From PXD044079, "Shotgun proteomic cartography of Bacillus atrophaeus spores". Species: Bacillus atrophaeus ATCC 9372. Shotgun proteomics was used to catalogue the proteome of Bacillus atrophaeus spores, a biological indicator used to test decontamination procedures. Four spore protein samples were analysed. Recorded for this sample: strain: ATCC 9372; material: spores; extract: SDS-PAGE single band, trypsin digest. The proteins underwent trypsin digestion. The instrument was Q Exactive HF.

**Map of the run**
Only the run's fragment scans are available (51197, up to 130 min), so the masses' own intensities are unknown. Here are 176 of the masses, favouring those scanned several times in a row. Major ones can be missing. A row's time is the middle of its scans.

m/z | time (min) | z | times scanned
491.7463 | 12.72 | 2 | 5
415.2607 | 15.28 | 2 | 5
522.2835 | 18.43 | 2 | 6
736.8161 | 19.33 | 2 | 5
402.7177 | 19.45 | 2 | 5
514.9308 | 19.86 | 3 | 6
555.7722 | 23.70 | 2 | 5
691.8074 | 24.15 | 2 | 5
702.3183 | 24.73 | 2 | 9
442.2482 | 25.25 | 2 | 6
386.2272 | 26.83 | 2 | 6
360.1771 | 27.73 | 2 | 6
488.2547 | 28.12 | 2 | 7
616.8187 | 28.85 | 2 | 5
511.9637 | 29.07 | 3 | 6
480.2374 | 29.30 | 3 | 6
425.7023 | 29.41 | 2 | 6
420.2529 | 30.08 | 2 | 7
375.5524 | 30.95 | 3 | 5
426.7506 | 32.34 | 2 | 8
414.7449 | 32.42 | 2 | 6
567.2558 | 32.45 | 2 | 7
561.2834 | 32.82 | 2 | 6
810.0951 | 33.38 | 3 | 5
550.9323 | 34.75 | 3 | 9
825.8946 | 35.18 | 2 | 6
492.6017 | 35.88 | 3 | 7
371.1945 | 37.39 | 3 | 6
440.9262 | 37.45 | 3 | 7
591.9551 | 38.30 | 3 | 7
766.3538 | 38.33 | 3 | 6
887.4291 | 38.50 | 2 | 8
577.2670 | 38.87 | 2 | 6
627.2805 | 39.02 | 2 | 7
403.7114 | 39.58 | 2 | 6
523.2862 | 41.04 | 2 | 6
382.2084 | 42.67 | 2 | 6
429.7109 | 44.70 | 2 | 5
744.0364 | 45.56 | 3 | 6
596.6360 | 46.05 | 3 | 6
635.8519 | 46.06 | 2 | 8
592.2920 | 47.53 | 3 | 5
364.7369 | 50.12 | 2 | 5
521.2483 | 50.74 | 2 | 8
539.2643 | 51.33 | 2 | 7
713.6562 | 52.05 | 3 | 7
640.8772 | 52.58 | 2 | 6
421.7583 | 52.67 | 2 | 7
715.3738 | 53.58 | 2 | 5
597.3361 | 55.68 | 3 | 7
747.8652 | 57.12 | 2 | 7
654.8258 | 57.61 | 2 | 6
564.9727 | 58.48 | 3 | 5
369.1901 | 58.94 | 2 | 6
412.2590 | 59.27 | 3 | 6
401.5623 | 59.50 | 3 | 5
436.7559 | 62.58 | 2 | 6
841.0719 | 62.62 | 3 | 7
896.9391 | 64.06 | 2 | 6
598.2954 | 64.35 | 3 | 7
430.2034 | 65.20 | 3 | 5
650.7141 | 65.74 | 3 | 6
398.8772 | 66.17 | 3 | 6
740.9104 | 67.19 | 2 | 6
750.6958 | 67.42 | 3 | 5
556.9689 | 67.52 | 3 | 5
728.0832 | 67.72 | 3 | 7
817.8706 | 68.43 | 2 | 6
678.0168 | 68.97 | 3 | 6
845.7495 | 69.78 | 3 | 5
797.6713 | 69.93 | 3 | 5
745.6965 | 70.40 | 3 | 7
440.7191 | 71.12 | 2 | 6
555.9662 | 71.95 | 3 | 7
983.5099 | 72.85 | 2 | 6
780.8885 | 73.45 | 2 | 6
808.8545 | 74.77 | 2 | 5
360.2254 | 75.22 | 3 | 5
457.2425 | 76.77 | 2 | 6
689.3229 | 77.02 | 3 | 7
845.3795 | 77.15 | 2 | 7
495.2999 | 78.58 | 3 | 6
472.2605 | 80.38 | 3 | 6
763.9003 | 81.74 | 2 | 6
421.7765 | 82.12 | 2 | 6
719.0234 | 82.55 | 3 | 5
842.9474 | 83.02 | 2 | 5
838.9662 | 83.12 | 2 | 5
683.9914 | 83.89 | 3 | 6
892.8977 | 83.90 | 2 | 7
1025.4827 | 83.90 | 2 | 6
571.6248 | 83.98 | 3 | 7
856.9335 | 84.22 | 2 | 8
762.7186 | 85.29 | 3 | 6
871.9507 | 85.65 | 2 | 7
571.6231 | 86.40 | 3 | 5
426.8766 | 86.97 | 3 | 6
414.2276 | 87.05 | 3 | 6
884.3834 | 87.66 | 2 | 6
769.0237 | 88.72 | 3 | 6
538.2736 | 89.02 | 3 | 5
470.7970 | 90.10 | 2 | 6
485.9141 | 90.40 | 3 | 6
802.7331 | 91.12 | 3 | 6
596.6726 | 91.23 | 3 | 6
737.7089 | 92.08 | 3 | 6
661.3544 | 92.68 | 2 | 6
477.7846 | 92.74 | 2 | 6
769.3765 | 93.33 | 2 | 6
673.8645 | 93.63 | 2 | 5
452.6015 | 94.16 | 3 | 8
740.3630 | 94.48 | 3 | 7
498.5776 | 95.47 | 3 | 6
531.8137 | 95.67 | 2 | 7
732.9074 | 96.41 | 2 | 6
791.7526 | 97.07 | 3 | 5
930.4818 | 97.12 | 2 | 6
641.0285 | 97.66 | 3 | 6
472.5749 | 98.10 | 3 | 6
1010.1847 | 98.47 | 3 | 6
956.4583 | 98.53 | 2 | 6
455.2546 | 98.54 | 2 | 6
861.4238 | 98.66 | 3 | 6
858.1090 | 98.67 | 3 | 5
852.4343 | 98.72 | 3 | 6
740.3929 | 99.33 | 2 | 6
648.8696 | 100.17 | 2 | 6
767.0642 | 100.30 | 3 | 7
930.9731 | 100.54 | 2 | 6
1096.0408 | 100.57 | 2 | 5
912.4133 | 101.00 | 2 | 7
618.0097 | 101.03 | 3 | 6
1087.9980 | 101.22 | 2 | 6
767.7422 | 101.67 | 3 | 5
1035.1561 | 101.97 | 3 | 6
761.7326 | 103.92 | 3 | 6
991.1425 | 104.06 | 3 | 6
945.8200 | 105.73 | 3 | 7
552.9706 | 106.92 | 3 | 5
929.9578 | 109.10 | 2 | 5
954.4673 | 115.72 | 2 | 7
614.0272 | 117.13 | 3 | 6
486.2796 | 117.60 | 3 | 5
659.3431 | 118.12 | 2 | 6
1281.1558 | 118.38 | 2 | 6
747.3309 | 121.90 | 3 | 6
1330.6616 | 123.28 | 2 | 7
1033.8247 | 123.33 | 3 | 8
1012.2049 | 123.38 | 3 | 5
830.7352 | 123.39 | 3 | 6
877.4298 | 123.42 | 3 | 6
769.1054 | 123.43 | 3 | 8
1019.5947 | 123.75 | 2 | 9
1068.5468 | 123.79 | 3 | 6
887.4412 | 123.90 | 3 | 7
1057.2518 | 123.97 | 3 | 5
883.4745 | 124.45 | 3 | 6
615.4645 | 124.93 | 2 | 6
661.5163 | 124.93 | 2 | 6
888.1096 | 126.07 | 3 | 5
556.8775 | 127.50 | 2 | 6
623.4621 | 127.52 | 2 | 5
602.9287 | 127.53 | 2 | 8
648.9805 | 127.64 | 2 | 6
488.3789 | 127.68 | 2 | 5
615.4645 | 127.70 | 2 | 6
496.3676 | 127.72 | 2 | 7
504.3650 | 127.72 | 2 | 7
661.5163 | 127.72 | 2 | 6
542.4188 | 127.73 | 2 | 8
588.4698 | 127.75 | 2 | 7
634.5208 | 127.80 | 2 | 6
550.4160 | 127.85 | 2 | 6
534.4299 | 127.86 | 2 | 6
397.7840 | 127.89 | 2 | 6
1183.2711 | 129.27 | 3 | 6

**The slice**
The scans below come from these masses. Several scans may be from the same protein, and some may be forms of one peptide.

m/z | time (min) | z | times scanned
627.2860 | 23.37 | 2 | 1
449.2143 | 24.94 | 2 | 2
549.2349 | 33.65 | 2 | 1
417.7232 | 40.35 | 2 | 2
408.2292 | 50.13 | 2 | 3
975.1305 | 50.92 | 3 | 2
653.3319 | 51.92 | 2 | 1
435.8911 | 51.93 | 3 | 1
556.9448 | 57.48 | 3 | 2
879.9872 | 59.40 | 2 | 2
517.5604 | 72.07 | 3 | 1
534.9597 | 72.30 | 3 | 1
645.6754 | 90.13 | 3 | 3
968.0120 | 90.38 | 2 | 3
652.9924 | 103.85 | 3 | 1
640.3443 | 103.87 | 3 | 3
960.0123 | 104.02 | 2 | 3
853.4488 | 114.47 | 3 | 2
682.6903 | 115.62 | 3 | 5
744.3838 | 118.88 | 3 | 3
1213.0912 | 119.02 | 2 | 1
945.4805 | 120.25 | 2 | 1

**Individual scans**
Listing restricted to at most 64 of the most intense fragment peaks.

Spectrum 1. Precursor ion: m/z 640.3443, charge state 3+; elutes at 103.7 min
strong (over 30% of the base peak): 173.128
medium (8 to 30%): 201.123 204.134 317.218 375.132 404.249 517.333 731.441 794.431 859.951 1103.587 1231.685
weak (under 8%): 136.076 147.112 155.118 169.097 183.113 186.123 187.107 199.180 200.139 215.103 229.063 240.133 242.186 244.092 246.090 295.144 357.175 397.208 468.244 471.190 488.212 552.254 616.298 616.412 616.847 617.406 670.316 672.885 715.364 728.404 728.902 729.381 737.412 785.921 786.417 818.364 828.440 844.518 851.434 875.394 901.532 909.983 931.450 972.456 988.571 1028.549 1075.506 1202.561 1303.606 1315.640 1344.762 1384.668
Best hit: TVMNELKDSGLDVISIGK
Conf.: confident, 99%
Peak annotations: 173.128 = a2, 859.951 = y16^2, 201.123 = b2, 404.249 = y4, 204.134 = y2, 1103.587 = y11, 375.132 = internal-MNE, 517.333 = y5, 794.431 = y15^2, 1231.685 = y12, 317.218 = y3, 246.090 = internal-MN, 988.571 = y10, 901.532 = y9, 244.092 = internal-NE, 147.112 = y1, 187.107 = y2-NH3, 186.123 = y2-H2O, 672.885 = y13^2, 357.175 = internal-NEL, 851.434 = y16-NH3^2, 737.412 = y14^2, 1303.606 = b12, 242.186 = internal-LK, 215.103 = internal-DV, 1075.506 = b10, 1344.762 = y13, 1384.668 = b13-H2O, 728.902 = y14-NH3^2, 931.450 = b8, 728.404 = y14-H2O^2, 786.417 = y15-NH3^2 isotope, 844.518 = y8, 183.113 = b2-H2O, 785.921 = y15-NH3^2, 670.316 = b6-H2O

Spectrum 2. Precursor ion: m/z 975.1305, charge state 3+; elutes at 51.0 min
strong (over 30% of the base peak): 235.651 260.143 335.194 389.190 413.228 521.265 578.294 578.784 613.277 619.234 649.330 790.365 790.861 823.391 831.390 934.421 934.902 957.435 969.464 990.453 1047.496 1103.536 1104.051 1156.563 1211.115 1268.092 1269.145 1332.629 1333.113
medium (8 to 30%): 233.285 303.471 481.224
Best hit: MKEDDVLIITADHGNDPVHHGTDHTR
Conf.: probable, 90%
Peak annotations: 1156.563 = y10, 413.228 = y3, 790.861 = y14^2 isotope, 1103.536 = y20^2, 578.784 = y10^2, 990.453 = y18^2, 790.365 = y14^2, 1332.629 = y24^2, 823.391 = y7, 969.464 = p-NH3^3, 831.390 = b7, 619.234 = b5, 260.143 = b2, 389.190 = b3, 1268.092 = y23^2

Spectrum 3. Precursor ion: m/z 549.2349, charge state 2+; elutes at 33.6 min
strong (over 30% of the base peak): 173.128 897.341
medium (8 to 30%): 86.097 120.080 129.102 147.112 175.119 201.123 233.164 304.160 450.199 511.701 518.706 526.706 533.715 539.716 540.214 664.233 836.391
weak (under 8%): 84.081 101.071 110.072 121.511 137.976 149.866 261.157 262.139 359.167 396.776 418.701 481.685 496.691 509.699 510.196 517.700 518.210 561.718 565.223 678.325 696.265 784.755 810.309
Best hit: TVSNMDGMDK
Conf.: confident, 99%
Peak annotations: 173.128 = a2, 897.341 = y8, 201.123 = b2, 450.199 = y4, 129.102 = y1-H2O, 147.112 = y1, 696.265 = y6, 810.309 = y7, 262.139 = y2, 84.081 = immonium K-NH3, 565.223 = y5

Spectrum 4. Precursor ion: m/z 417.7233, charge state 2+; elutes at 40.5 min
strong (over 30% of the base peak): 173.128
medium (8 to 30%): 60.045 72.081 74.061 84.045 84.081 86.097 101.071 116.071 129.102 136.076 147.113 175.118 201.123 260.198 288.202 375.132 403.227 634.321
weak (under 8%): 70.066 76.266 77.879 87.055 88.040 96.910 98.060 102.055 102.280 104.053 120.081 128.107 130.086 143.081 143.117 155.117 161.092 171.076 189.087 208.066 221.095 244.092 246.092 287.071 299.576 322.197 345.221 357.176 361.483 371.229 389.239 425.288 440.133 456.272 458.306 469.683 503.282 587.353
Best hit: TVMNELK
Conf.: confident, 99%
Peak annotations: 173.128 = a2, 634.321 = y5, 72.081 = immonium V, 86.097 = immonium L/I, 129.102 = y1-H2O, 201.123 = b2, 375.132 = internal-MNE, 84.081 = immonium K-NH3, 74.061 = a1, 260.198 = y2, 147.113 = y1, 84.045 = immonium E-H2O, 130.086 = y1-NH3, 503.282 = y4, 371.229 = y3-H2O, 246.092 = internal-MN, 104.053 = immonium M, 87.055 = immonium N, 244.092 = internal-NE, 357.176 = internal-NEL, 102.055 = immonium E, 389.239 = y3

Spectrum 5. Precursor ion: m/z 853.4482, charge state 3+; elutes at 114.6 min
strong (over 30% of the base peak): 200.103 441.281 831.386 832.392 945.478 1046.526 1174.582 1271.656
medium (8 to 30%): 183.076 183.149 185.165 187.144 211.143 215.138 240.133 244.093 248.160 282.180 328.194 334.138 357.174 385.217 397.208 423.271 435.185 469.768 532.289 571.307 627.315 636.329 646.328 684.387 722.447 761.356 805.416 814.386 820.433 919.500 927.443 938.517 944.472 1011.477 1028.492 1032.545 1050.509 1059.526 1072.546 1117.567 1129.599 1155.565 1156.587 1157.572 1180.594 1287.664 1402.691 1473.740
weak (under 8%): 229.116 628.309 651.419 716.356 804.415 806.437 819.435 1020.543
Best hit: AQKLPLADTFADIGATIADNFHTK
Conf.: confident, 99%
Peak annotations: 1174.582 = y11, 441.281 = b4, 832.392 = y7, 1046.526 = y9, 945.478 = y8, 1271.656 = b12, 200.103 = b2, 761.356 = y6, 1156.587 = y11-H2O, 646.328 = y5, 1117.567 = y10, 423.271 = b4-H2O, 397.208 = internal-PLAD, 1059.526 = y20^2, 1402.691 = y13, 1287.664 = y12, 328.194 = b3, 1473.740 = y14, 385.217 = y3, 183.149 = internal-LP-CO, 183.076 = b2-NH3, 187.144 = internal-TI-CO, 215.138 = internal-TI, 938.517 = b9, 636.329 = b12^2, 357.174 = internal-ADIG, 211.143 = internal-LP, 248.160 = y2, 1050.509 = y20-H2O^2, 814.386 = y7-H2O, 435.185 = internal-ADTF, 722.447 = b7, 334.138 = internal-FAD, 532.289 = y4, 282.180 = internal-PLA, 469.768 = b9^2, 651.419 = b6, 229.116 = internal-DI, 628.309 = y5-H2O

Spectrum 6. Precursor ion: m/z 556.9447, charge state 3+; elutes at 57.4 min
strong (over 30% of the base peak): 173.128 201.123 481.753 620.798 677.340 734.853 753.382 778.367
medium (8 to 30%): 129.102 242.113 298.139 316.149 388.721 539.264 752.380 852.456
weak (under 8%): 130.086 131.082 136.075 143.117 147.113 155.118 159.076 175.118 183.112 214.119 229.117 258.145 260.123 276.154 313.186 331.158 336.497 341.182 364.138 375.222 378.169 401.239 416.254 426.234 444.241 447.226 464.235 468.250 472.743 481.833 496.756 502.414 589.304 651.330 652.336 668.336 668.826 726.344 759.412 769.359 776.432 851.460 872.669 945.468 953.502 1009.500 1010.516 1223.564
Best hit: ISDIYDGEGITSSRR
Conf.: confident, 99%
Peak annotations: 481.753 = y9^2, 778.367 = y14^2, 734.853 = y13^2, 620.798 = y11^2, 677.340 = y12^2, 173.128 = a2, 201.123 = b2, 316.149 = b3, 539.264 = y10^2, 388.721 = y7^2, 298.139 = b3-H2O, 945.468 = y9-NH3, 136.075 = immonium Y, 769.359 = y14-H2O^2, 175.118 = y1, 444.241 = y8-H2O^2, 589.304 = y5-NH3, 229.117 = internal-DI, 726.344 = y13-NH3^2, 668.336 = y12-H2O^2, 472.743 = y9-H2O^2, 1223.564 = y11-NH3, 183.112 = b2-H2O, 776.432 = y7, 759.412 = y7-NH3, 668.826 = y12-NH3^2
Likely interfering peptide: TGTVTFEVEK (2+, m/z 555.79): 147.113 = y1, 159.076 = b2, 260.123 = b3, 276.154 = y2, 375.222 = y3, 651.330 = y5, 752.380 = y6

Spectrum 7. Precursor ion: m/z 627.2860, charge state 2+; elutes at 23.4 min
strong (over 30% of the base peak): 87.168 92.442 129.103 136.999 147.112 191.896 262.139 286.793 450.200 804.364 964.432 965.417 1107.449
Relative to scan 3, this peptide measures about 156.10 Da heavier. The peaks in common include scan 3's y1, y2 and y4.
Best hit: RTVSNMDGMDK
Conf.: probable, 90%
Peak annotations: 804.364 = b7, 450.200 = y4, 129.103 = y1-H2O, 1107.449 = b10, 262.139 = y2, 147.112 = y1

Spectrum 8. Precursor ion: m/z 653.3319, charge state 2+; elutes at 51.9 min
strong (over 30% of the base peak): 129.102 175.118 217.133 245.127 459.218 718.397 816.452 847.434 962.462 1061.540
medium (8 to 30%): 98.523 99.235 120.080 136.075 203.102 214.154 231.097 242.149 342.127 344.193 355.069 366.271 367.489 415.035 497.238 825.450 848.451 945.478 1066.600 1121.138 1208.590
Best hit: PFVDEPGNFKR
Conf.: confident, 99%
Peak annotations: 718.397 = y6, 245.127 = b2, 217.133 = a2, 962.462 = y8, 1061.540 = y9, 847.434 = y7, 459.218 = b4, 175.118 = y1, 120.080 = immonium F, 1208.590 = y10, 342.127 = internal-DEP, 344.193 = b3

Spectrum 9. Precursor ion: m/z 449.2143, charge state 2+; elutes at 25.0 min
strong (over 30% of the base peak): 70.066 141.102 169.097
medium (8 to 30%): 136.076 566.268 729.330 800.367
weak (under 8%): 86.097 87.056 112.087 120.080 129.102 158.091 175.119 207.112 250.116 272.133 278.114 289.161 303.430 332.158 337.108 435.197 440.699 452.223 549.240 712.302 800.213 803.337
Best hit: PAYNYNR
Conf.: confident, 99%
Peak annotations: 70.066 = immonium P, 141.102 = a2, 169.097 = b2, 729.330 = y5, 566.268 = y4, 800.367 = y6, 136.076 = immonium Y, 452.223 = y3, 175.119 = y1, 278.114 = internal-YN, 549.240 = y4-NH3, 272.133 = y2-NH3, 332.158 = b3, 289.161 = y2, 435.197 = y3-NH3, 250.116 = internal-YN-CO, 112.087 = immonium R-NH3, 712.302 = y5-NH3, 440.699 = p-NH3^2, 87.056 = immonium N, 158.091 = y1-NH3

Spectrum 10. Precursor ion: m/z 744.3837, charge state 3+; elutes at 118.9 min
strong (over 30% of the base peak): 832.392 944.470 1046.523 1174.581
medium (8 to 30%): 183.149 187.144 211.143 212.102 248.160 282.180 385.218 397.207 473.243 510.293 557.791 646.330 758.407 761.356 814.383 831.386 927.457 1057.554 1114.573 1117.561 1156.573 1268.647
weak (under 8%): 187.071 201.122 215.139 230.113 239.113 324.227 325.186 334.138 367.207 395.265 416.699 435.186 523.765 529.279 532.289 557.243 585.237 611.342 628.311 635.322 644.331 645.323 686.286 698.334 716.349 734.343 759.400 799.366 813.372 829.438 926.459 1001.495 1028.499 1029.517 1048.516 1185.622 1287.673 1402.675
Relative to scan 5, the neutral mass is about 327.19 Da lighter. The peaks in common include scan 5's y4, y5, y6, y7, y9, y10, y11 and y12. Shifted by that mass: that scan's b6 to 324.227 (b3 here), b12 to 944.470 (b9 here).
Best hit: LPLADTFADIGATIADNFHTK
Conf.: probable, 90%
Not ruled out: PLLADTFADIGATIADNFHTK - unlikely, 5%
Peak annotations (first sequence): 832.392 = y7, 944.470 = b9, 1174.581 = y11, 1046.523 = y9, 761.356 = y6, 646.330 = y5, 385.218 = y3, 183.149 = a2, 397.207 = internal-PLAD, 211.143 = b2, 187.144 = internal-TI-CO, 814.383 = y7-H2O, 1156.573 = y11-H2O, 1114.573 = b11, 758.407 = b7, 1057.554 = b10, 248.160 = y2, 1268.647 = b13-H2O, 1117.561 = y10, 212.102 = internal-GAT-H2O, 927.457 = y8-H2O, 510.293 = b5, 282.180 = internal-PLA, 473.243 = y8^2, 367.207 = y3-H2O, 611.342 = b6, 926.459 = b9-H2O, 435.186 = internal-ADTF, 1287.673 = y12, 230.113 = internal-GAT, 829.438 = b8, 645.323 = internal-PLADTF, 644.331 = y12^2, 532.289 = y4, 187.071 = internal-AD, 215.139 = internal-TI, 334.138 = internal-FAD, 324.227 = b3, 395.265 = b4, 239.113 = internal-HT, 523.765 = y9^2, 1185.622 = b12, 416.699 = y7^2, 628.311 = y5-H2O

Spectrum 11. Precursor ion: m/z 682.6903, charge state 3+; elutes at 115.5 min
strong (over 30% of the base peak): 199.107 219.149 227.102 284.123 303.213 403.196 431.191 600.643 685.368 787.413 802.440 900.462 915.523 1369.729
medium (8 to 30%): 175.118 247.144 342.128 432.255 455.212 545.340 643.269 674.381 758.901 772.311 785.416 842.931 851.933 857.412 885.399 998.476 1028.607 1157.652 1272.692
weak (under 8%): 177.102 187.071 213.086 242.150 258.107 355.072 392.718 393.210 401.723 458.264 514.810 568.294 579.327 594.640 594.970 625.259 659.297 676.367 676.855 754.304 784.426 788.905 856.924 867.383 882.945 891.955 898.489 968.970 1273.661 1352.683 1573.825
Best hit: VFPEGFPDELIQELEKR
Conf.: confident, 99%
Peak annotations: 685.368 = y11^2, 219.149 = a2, 1369.729 = y11, 802.440 = y6, 787.413 = y13^2, 900.462 = y15^2, 600.643 = y15^3, 227.102 = internal-PE, 199.107 = internal-PE-CO, 915.523 = y7, 284.123 = internal-PEG, 303.213 = y2, 431.191 = internal-FPEG, 674.381 = y5, 851.933 = y14^2, 545.340 = y4, 247.144 = b2, 455.212 = internal-PDEL, 1028.607 = y8, 175.118 = y1, 785.416 = y6-NH3, 342.128 = internal-PDE, 758.901 = y12^2, 1157.652 = y9, 643.269 = internal-PEGFPD, 432.255 = y3, 842.931 = y14-H2O^2, 393.210 = y6-NH3^2, 458.264 = y7^2, 1573.825 = y13, 579.327 = y9^2, 676.367 = y11-H2O^2, 676.855 = y11-NH3^2, 401.723 = y6^2, 213.086 = internal-PD, 784.426 = y6-H2O, 891.955 = y15-NH3^2, 568.294 = y14^3, 258.107 = internal-QE, 898.489 = y7-NH3, 242.150 = internal-IQ, 392.718 = y6-H2O^2, 514.810 = y8^2, 187.071 = internal-EG

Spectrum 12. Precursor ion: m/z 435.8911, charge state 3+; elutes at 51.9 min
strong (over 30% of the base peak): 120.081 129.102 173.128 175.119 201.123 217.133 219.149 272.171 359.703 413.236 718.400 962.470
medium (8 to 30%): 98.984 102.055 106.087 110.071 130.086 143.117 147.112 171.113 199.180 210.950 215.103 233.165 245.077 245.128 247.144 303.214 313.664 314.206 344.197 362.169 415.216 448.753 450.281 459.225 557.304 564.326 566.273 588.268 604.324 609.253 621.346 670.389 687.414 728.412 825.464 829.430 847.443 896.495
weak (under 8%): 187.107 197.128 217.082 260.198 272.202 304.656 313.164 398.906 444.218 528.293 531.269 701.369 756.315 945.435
The same neutral mass as scan 8, in a different charge state and at about the same time. Recurring here: scan 8's b2, b3, b4, y1, y6, y7 and y8.
Best hit: PFVDEPGNFKR
Conf.: confident, 99%
Peak annotations: 120.081 = immonium F, 718.400 = y6, 359.703 = y6^2, 217.133 = a2, 962.470 = y8, 175.119 = y1, 245.128 = b2, 621.346 = y5, 415.216 = y7-H2O^2, 303.214 = y2, 847.443 = y7, 450.281 = y3, 102.055 = immonium E, 459.225 = b4, 564.326 = y4, 588.268 = b5, 604.324 = y5-NH3, 362.169 = internal-FVD, 344.197 = b3, 829.430 = y7-H2O, 566.273 = b10^2, 531.269 = y9^2, 701.369 = y6-NH3, 945.435 = y8-NH3

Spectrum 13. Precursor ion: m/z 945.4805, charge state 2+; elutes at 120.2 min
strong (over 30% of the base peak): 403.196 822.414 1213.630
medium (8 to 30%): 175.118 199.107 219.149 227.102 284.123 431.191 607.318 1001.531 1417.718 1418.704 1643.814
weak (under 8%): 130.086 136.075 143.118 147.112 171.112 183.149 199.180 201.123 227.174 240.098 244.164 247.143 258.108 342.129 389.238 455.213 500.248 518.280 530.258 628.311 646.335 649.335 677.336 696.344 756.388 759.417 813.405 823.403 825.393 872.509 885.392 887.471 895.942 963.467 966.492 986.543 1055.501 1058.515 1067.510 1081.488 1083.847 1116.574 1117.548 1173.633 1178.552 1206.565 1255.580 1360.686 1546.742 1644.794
Against scan 11, the neutral mass is about 156.10 Da lighter. Recurring here: that scan's b2. Shifted by that mass: scan 11's y2 to 147.112 (y1 here), y4 to 389.238 (y3 here), y5 to 518.280 (y4 here), y6 to 646.335 (y5 here), y7 to 759.417 (y6 here).
Best hit: VFPEGFPDELIQELEK
Conf.: confident, 99%
Peak annotations: 1213.630 = y10, 822.414 = y14^2, 227.102 = internal-PE, 431.191 = internal-FPEG, 284.123 = internal-PEG, 1417.718 = y12, 219.149 = a2, 199.107 = internal-PE-CO, 1643.814 = y14, 607.318 = y10^2, 147.112 = y1, 646.335 = y5, 1360.686 = y11, 247.143 = b2, 1116.574 = y9, 759.417 = y6, 649.335 = a6, 530.258 = b5, 455.213 = internal-PDEL, 895.942 = y15^2, 227.174 = internal-LI, 872.509 = y7, 813.405 = y14-H2O^2, 130.086 = y1-NH3, 258.108 = internal-QE, 1546.742 = y13, 240.098 = internal-QE-H2O, 199.180 = internal-LI-CO, 677.336 = b6, 389.238 = y3, 518.280 = y4, 342.129 = internal-PDE

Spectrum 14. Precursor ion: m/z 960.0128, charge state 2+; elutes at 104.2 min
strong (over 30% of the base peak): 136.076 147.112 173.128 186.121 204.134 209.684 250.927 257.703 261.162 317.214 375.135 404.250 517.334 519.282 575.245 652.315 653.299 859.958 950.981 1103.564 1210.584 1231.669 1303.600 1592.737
Same neutral mass as scan 1, in a different charge state. The peaks in common include that scan's b12, y1, y2, y3, y4, y5, y12 and y16^2.
Best hit: TVMNELKDSGLDVISIGK
Conf.: confident, 99%
Peak annotations: 404.250 = y4, 1231.669 = y12, 204.134 = y2, 859.958 = y16^2, 517.334 = y5, 173.128 = a2, 652.315 = b12^2, 575.245 = b5, 147.112 = y1, 1303.600 = b12, 375.135 = internal-MNE, 317.214 = y3

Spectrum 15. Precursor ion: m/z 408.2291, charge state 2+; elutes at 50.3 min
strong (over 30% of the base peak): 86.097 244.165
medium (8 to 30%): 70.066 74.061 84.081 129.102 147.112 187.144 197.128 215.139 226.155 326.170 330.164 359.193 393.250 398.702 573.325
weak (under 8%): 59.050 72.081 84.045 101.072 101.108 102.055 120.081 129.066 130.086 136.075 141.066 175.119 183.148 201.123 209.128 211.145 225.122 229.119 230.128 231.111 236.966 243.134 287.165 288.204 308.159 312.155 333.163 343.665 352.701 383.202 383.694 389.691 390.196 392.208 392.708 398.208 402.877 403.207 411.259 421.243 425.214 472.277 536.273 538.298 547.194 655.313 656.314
Best hit: ELTLDPK
Conf.: confident, 99%
Peak annotations: 244.165 = y2, 86.097 = immonium L/I, 215.139 = a2, 84.081 = immonium K-NH3, 74.061 = immonium T, 129.102 = y1-H2O, 70.066 = immonium P, 573.325 = y5, 226.155 = y2-H2O, 147.112 = y1, 330.164 = internal-TLD, 326.170 = b3-H2O, 359.193 = y3, 84.045 = immonium E-H2O, 225.122 = b2-H2O, 472.277 = y4, 102.055 = a1, 243.134 = b2, 101.108 = immonium K, 130.086 = y1-NH3, 229.119 = internal-LD, 201.123 = internal-LD-CO, 312.155 = internal-TLD-H2O, 287.165 = y5^2

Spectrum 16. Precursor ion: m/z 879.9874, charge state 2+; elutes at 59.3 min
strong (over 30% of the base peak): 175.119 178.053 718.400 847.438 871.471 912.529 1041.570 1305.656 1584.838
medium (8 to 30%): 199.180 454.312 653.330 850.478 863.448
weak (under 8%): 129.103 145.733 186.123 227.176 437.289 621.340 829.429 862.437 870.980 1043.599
Relative to scan 12, the neutral mass is about 453.31 Da heavier. The peaks in common include scan 12's y1, y5, y6 and y7. Shifted by that mass: that scan's b4 to 912.529 (b8 here), b5 to 1041.570 (b9 here).
Best hit: IIARPFVDEPGNFKR
Conf.: probable, 90%
Peak annotations: 912.529 = b8, 847.438 = y7, 718.400 = y6, 175.119 = y1, 1041.570 = b9, 1305.656 = y11, 871.471 = p-NH3^2, 1584.838 = b14, 454.312 = b4, 199.180 = a2, 653.330 = y11^2, 870.980 = p-H2O^2, 829.429 = y7-H2O, 227.176 = b2, 621.340 = y5, 437.289 = b4-NH3

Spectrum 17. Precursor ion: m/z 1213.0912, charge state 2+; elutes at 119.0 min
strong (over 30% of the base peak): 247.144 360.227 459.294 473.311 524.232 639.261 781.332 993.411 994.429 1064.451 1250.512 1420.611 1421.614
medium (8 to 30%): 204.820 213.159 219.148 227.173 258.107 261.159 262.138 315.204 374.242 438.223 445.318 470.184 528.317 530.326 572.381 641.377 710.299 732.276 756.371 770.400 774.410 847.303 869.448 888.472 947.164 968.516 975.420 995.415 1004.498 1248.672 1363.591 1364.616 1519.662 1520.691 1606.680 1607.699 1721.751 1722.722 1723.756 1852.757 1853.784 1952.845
Best hit: VFLIVMDSVGIGEAPDAADFDDK at M+1
Conf.: confident, 99%
Peak annotations: 1250.512 = y12, 360.227 = b3, 993.411 = y9, 1421.614 = y14 isotope, 1420.611 = y14, 473.311 = b4, 247.144 = b2, 1064.451 = y10, 781.332 = y7, 524.232 = y4, 639.261 = y5, 1363.591 = y13, 572.381 = b5, 710.299 = y6, 219.148 = a2, 445.318 = a4, 1519.662 = y15, 1721.751 = y17, 1852.757 = y18, 374.242 = internal-FLI, 261.159 = internal-FL, 262.138 = y2, 470.184 = internal-PDAAD, 213.159 = internal-IV, 258.107 = internal-GEA, 227.173 = internal-LI

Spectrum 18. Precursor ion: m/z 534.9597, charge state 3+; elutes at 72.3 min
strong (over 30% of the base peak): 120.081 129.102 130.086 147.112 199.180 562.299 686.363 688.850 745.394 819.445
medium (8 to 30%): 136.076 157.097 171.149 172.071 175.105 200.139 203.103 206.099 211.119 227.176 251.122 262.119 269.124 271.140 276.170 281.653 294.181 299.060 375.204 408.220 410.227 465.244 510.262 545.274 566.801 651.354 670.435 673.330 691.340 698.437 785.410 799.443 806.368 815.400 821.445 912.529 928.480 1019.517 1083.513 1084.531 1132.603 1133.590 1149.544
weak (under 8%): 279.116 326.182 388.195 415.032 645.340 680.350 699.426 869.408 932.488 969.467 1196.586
Relative to scan 16, this peptide measures about 156.10 Da lighter. The peaks in common include scan 16's b2 and b8. Moved by the same mass: scan 16's y5 to 465.244 (y4 here), y6 to 562.299 (y5 here), y7 to 691.340 (y6 here).
Best hit: IIARPFVDEPGNFK
Conf.: confident, 99%
Peak annotations: 688.850 = y12^2, 129.102 = y1-H2O, 199.180 = a2, 562.299 = y5, 120.081 = immonium F, 745.394 = y13^2, 130.086 = y1-NH3, 147.112 = y1, 698.437 = b6, 673.330 = y6-H2O, 281.653 = y5^2, 806.368 = y7, 269.124 = internal-PGN, 294.181 = y2, 912.529 = b8, 227.176 = b2, 691.340 = y6, 276.170 = y2-H2O, 172.071 = internal-GN, 670.435 = a6, 408.220 = y3, 262.119 = internal-NF, 465.244 = y4, 545.274 = y5-NH3
Likely interfering peptide: TTNGVLSFSHLTAEK (3+, m/z 535.61): 203.103 = b2, 785.410 = y7, 932.488 = y8, 1019.517 = y9, 1132.603 = y10

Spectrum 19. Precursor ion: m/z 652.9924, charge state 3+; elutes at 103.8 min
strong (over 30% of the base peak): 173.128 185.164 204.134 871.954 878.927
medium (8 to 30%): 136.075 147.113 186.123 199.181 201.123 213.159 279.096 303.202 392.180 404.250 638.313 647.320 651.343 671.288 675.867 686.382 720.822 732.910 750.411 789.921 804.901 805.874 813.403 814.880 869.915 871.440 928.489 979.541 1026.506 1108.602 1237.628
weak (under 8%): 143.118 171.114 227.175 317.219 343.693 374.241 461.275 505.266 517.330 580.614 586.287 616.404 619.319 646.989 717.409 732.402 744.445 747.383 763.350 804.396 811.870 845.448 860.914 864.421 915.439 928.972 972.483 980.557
Compared with scan 1, the neutral mass is about 37.94 Da heavier. The peaks in common include that scan's b2, y1, y2, y3, y4 and y5. Shifted by that mass, divided by the ion's charge: that scan's y10 to 1026.506, y15^2 to 813.403, y16^2 to 878.927.
Best hit: TVMNELKDSGLDVISIGK with a calcium ion in place of two protons (+37.947 Da) (unlocalised)
Conf.: probable, 90%
Peak annotations: 173.128 = a2, 185.164 = internal-VI-CO, 878.927 = y16^2, 204.134 = y2, 201.123 = b2, 869.915 = y16-H2O^2, 213.159 = internal-VI, 813.403 = y15^2, 147.113 = y1, 186.123 = y2-H2O, 404.250 = y4, 647.320 = p-NH3^3, 1026.506 = y10, 804.901 = y15-NH3^2, 671.288 = b12^2, 720.822 = b13^2, 616.404 = y6, 143.118 = internal-GL-CO, 811.870 = b15-H2O^2, 646.989 = p-H2O^3, 586.287 = b11-NH3^2, 317.219 = y3, 171.114 = internal-GL, 804.396 = y15-H2O^2, 517.330 = y5, 747.383 = y14-H2O^2

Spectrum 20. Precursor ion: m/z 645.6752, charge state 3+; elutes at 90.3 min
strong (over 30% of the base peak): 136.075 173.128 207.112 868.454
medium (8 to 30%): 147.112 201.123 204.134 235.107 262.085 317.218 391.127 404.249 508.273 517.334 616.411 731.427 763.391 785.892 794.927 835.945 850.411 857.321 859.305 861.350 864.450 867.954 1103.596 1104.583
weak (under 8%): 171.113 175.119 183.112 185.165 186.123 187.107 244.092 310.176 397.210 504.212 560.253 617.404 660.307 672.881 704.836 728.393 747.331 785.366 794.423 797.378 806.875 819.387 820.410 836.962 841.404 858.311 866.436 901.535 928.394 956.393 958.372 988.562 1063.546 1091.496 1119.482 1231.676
Relative to scan 1, this peptide measures about 15.99 Da heavier. The peaks in common include scan 1's y4, y5, y9, y10, y11, y12, y13^2 and y15^2. Shifted by that mass, divided by the ion's charge: scan 1's b10 to 1091.496, y16^2 to 867.954.
Best hit: TVM[Oxidation]NELKDSGLDVISIGK
Conf.: confident, 99%
Peak annotations: 173.128 = a2, 868.454 = y16^2 isotope, 867.954 = y16^2, 404.249 = y4, 731.427 = y7, 204.134 = y2, 517.334 = y5, 201.123 = b2, 1103.596 = y11, 616.411 = y6, 835.945 = y16-CH4SO^2, 317.218 = y3, 147.112 = y1, 262.085 = internal-M[Oxidation]N, 391.127 = internal-M[Oxidation]NE, 794.927 = y15^2 isotope, 794.423 = y15^2, 901.535 = y9, 504.212 = internal-M[Oxidation]NEL, 187.107 = y2-NH3, 660.307 = b12^2, 244.092 = internal-NE, 1091.496 = b10, 1231.676 = y12, 728.393 = y14-H2O^2, 988.562 = y10, 866.436 = b16^2, 672.881 = y13^2, 171.113 = internal-GL, 183.112 = b2-H2O, 186.123 = y2-H2O

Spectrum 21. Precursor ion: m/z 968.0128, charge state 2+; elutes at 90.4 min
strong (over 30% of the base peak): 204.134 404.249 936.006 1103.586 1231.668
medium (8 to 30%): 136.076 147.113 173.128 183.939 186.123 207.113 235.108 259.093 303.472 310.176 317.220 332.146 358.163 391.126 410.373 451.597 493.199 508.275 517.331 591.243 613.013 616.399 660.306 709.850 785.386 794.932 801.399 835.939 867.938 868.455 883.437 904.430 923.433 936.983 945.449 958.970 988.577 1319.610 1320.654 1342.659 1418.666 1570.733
Same neutral mass as scan 20, at another charge and at about the same time. Shared peaks include that scan's y3, y4, y5, y6, y10, y11, y12 and y16^2.
Best hit: TVM[Oxidation]NELKDSGLDVISIGK
Conf.: confident, 99%
Peak annotations: 936.006 = p-CH4SO^2, 404.249 = y4, 204.134 = y2, 1103.586 = y11, 1231.668 = y12, 517.331 = y5, 660.306 = b12^2, 867.938 = y16^2, 147.113 = y1, 1319.610 = b12, 317.220 = y3, 709.850 = b13^2, 591.243 = b5, 173.128 = a2, 988.577 = y10, 616.399 = y6, 1418.666 = b13, 391.126 = internal-M[Oxidation]NE, 801.399 = b15-NH3^2, 186.123 = y2-H2O

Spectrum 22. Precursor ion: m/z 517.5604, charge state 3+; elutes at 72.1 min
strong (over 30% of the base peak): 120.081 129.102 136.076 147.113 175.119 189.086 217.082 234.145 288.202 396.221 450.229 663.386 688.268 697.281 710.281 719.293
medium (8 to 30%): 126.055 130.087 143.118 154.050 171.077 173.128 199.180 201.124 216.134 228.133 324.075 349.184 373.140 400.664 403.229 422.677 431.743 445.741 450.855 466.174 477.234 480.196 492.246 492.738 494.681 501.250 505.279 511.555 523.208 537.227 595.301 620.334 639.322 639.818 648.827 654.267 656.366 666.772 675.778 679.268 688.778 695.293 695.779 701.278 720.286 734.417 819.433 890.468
Compared with scan 6, this peptide measures about 118.15 Da lighter. Shared peaks include scan 6's b2 and y1. Shifted by that mass, divided by the ion's charge: that scan's y9^2 to 422.677 (y8^2 here), y10^2 to 480.196 (y9^2 here), y13^2 to 675.778 (y12^2 here), y14^2 to 719.293 (y13^2 here).
Best hit: ISDIYDGEGITSSR with a calcium ion in place of two protons (+37.947 Da) (unlocalised)
Conf.: probable, 90%
Peak annotations: 136.076 = immonium Y, 719.293 = y13^2, 450.229 = y4, 175.119 = y1, 620.334 = y6, 173.128 = a2, 201.124 = b2, 675.778 = y12^2, 422.677 = y8^2, 450.855 = y12^3, 349.184 = y3, 666.772 = y12-H2O^2, 511.555 = p-H2O^3, 480.196 = y9^2

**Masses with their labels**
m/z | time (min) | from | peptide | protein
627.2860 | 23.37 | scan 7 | RTVSNMDGMDK | deoB
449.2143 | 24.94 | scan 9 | PAYNYNR | deoB
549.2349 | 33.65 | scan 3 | TVSNMDGMDK | deoB
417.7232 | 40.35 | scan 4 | TVMNELK | deoB
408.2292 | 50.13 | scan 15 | ELTLDPK | deoB
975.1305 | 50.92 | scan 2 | MKEDDVLIITADHGNDPVHHGTDHTR | deoB
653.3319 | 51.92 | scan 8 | PFVDEPGNFKR | deoB
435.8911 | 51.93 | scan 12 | PFVDEPGNFKR | deoB
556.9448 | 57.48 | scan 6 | ISDIYDGEGITSSRR | deoB
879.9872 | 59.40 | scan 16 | IIARPFVDEPGNFKR | deoB
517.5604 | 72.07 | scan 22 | ISDIYDGEGITSSR with a calcium ion in place of two protons (+37.947 Da) (unlocalised) | deoB
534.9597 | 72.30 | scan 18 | IIARPFVDEPGNFK | deoB
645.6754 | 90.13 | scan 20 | TVM[Oxidation]NELKDSGLDVISIGK | deoB
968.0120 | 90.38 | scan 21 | TVM[Oxidation]NELKDSGLDVISIGK | deoB
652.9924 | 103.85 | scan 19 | TVMNELKDSGLDVISIGK plus a calcium ion in place of two protons (+37.947 Da), site not determined | deoB
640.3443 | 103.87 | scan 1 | TVMNELKDSGLDVISIGK | deoB
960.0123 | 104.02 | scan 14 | TVMNELKDSGLDVISIGK | deoB
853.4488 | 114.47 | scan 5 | AQKLPLADTFADIGATIADNFHTK | deoB
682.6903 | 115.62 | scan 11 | VFPEGFPDELIQELEKR | deoB
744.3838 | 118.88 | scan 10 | LPLADTFADIGATIADNFHTK | deoB
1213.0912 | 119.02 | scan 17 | VFLIVMDSVGIGEAPDAADFDDK at M+1 | deoB
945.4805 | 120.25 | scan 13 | VFPEGFPDELIQELEK | deoB

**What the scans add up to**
- Scans 1, 2, 3, 4, 5, 6, 7, 8, 9, 10, 11, 12, 13, 14, 15, 16, 17, 18, 19, 20, 21 and 22: 17 peptides of Phosphopentomutase (deoB, A0ABN3ZCT4). These scans cover residues 2-31, 105-121, 184-190, 196-210, 225-267, 318-343 and 358-381 of its 394 residues.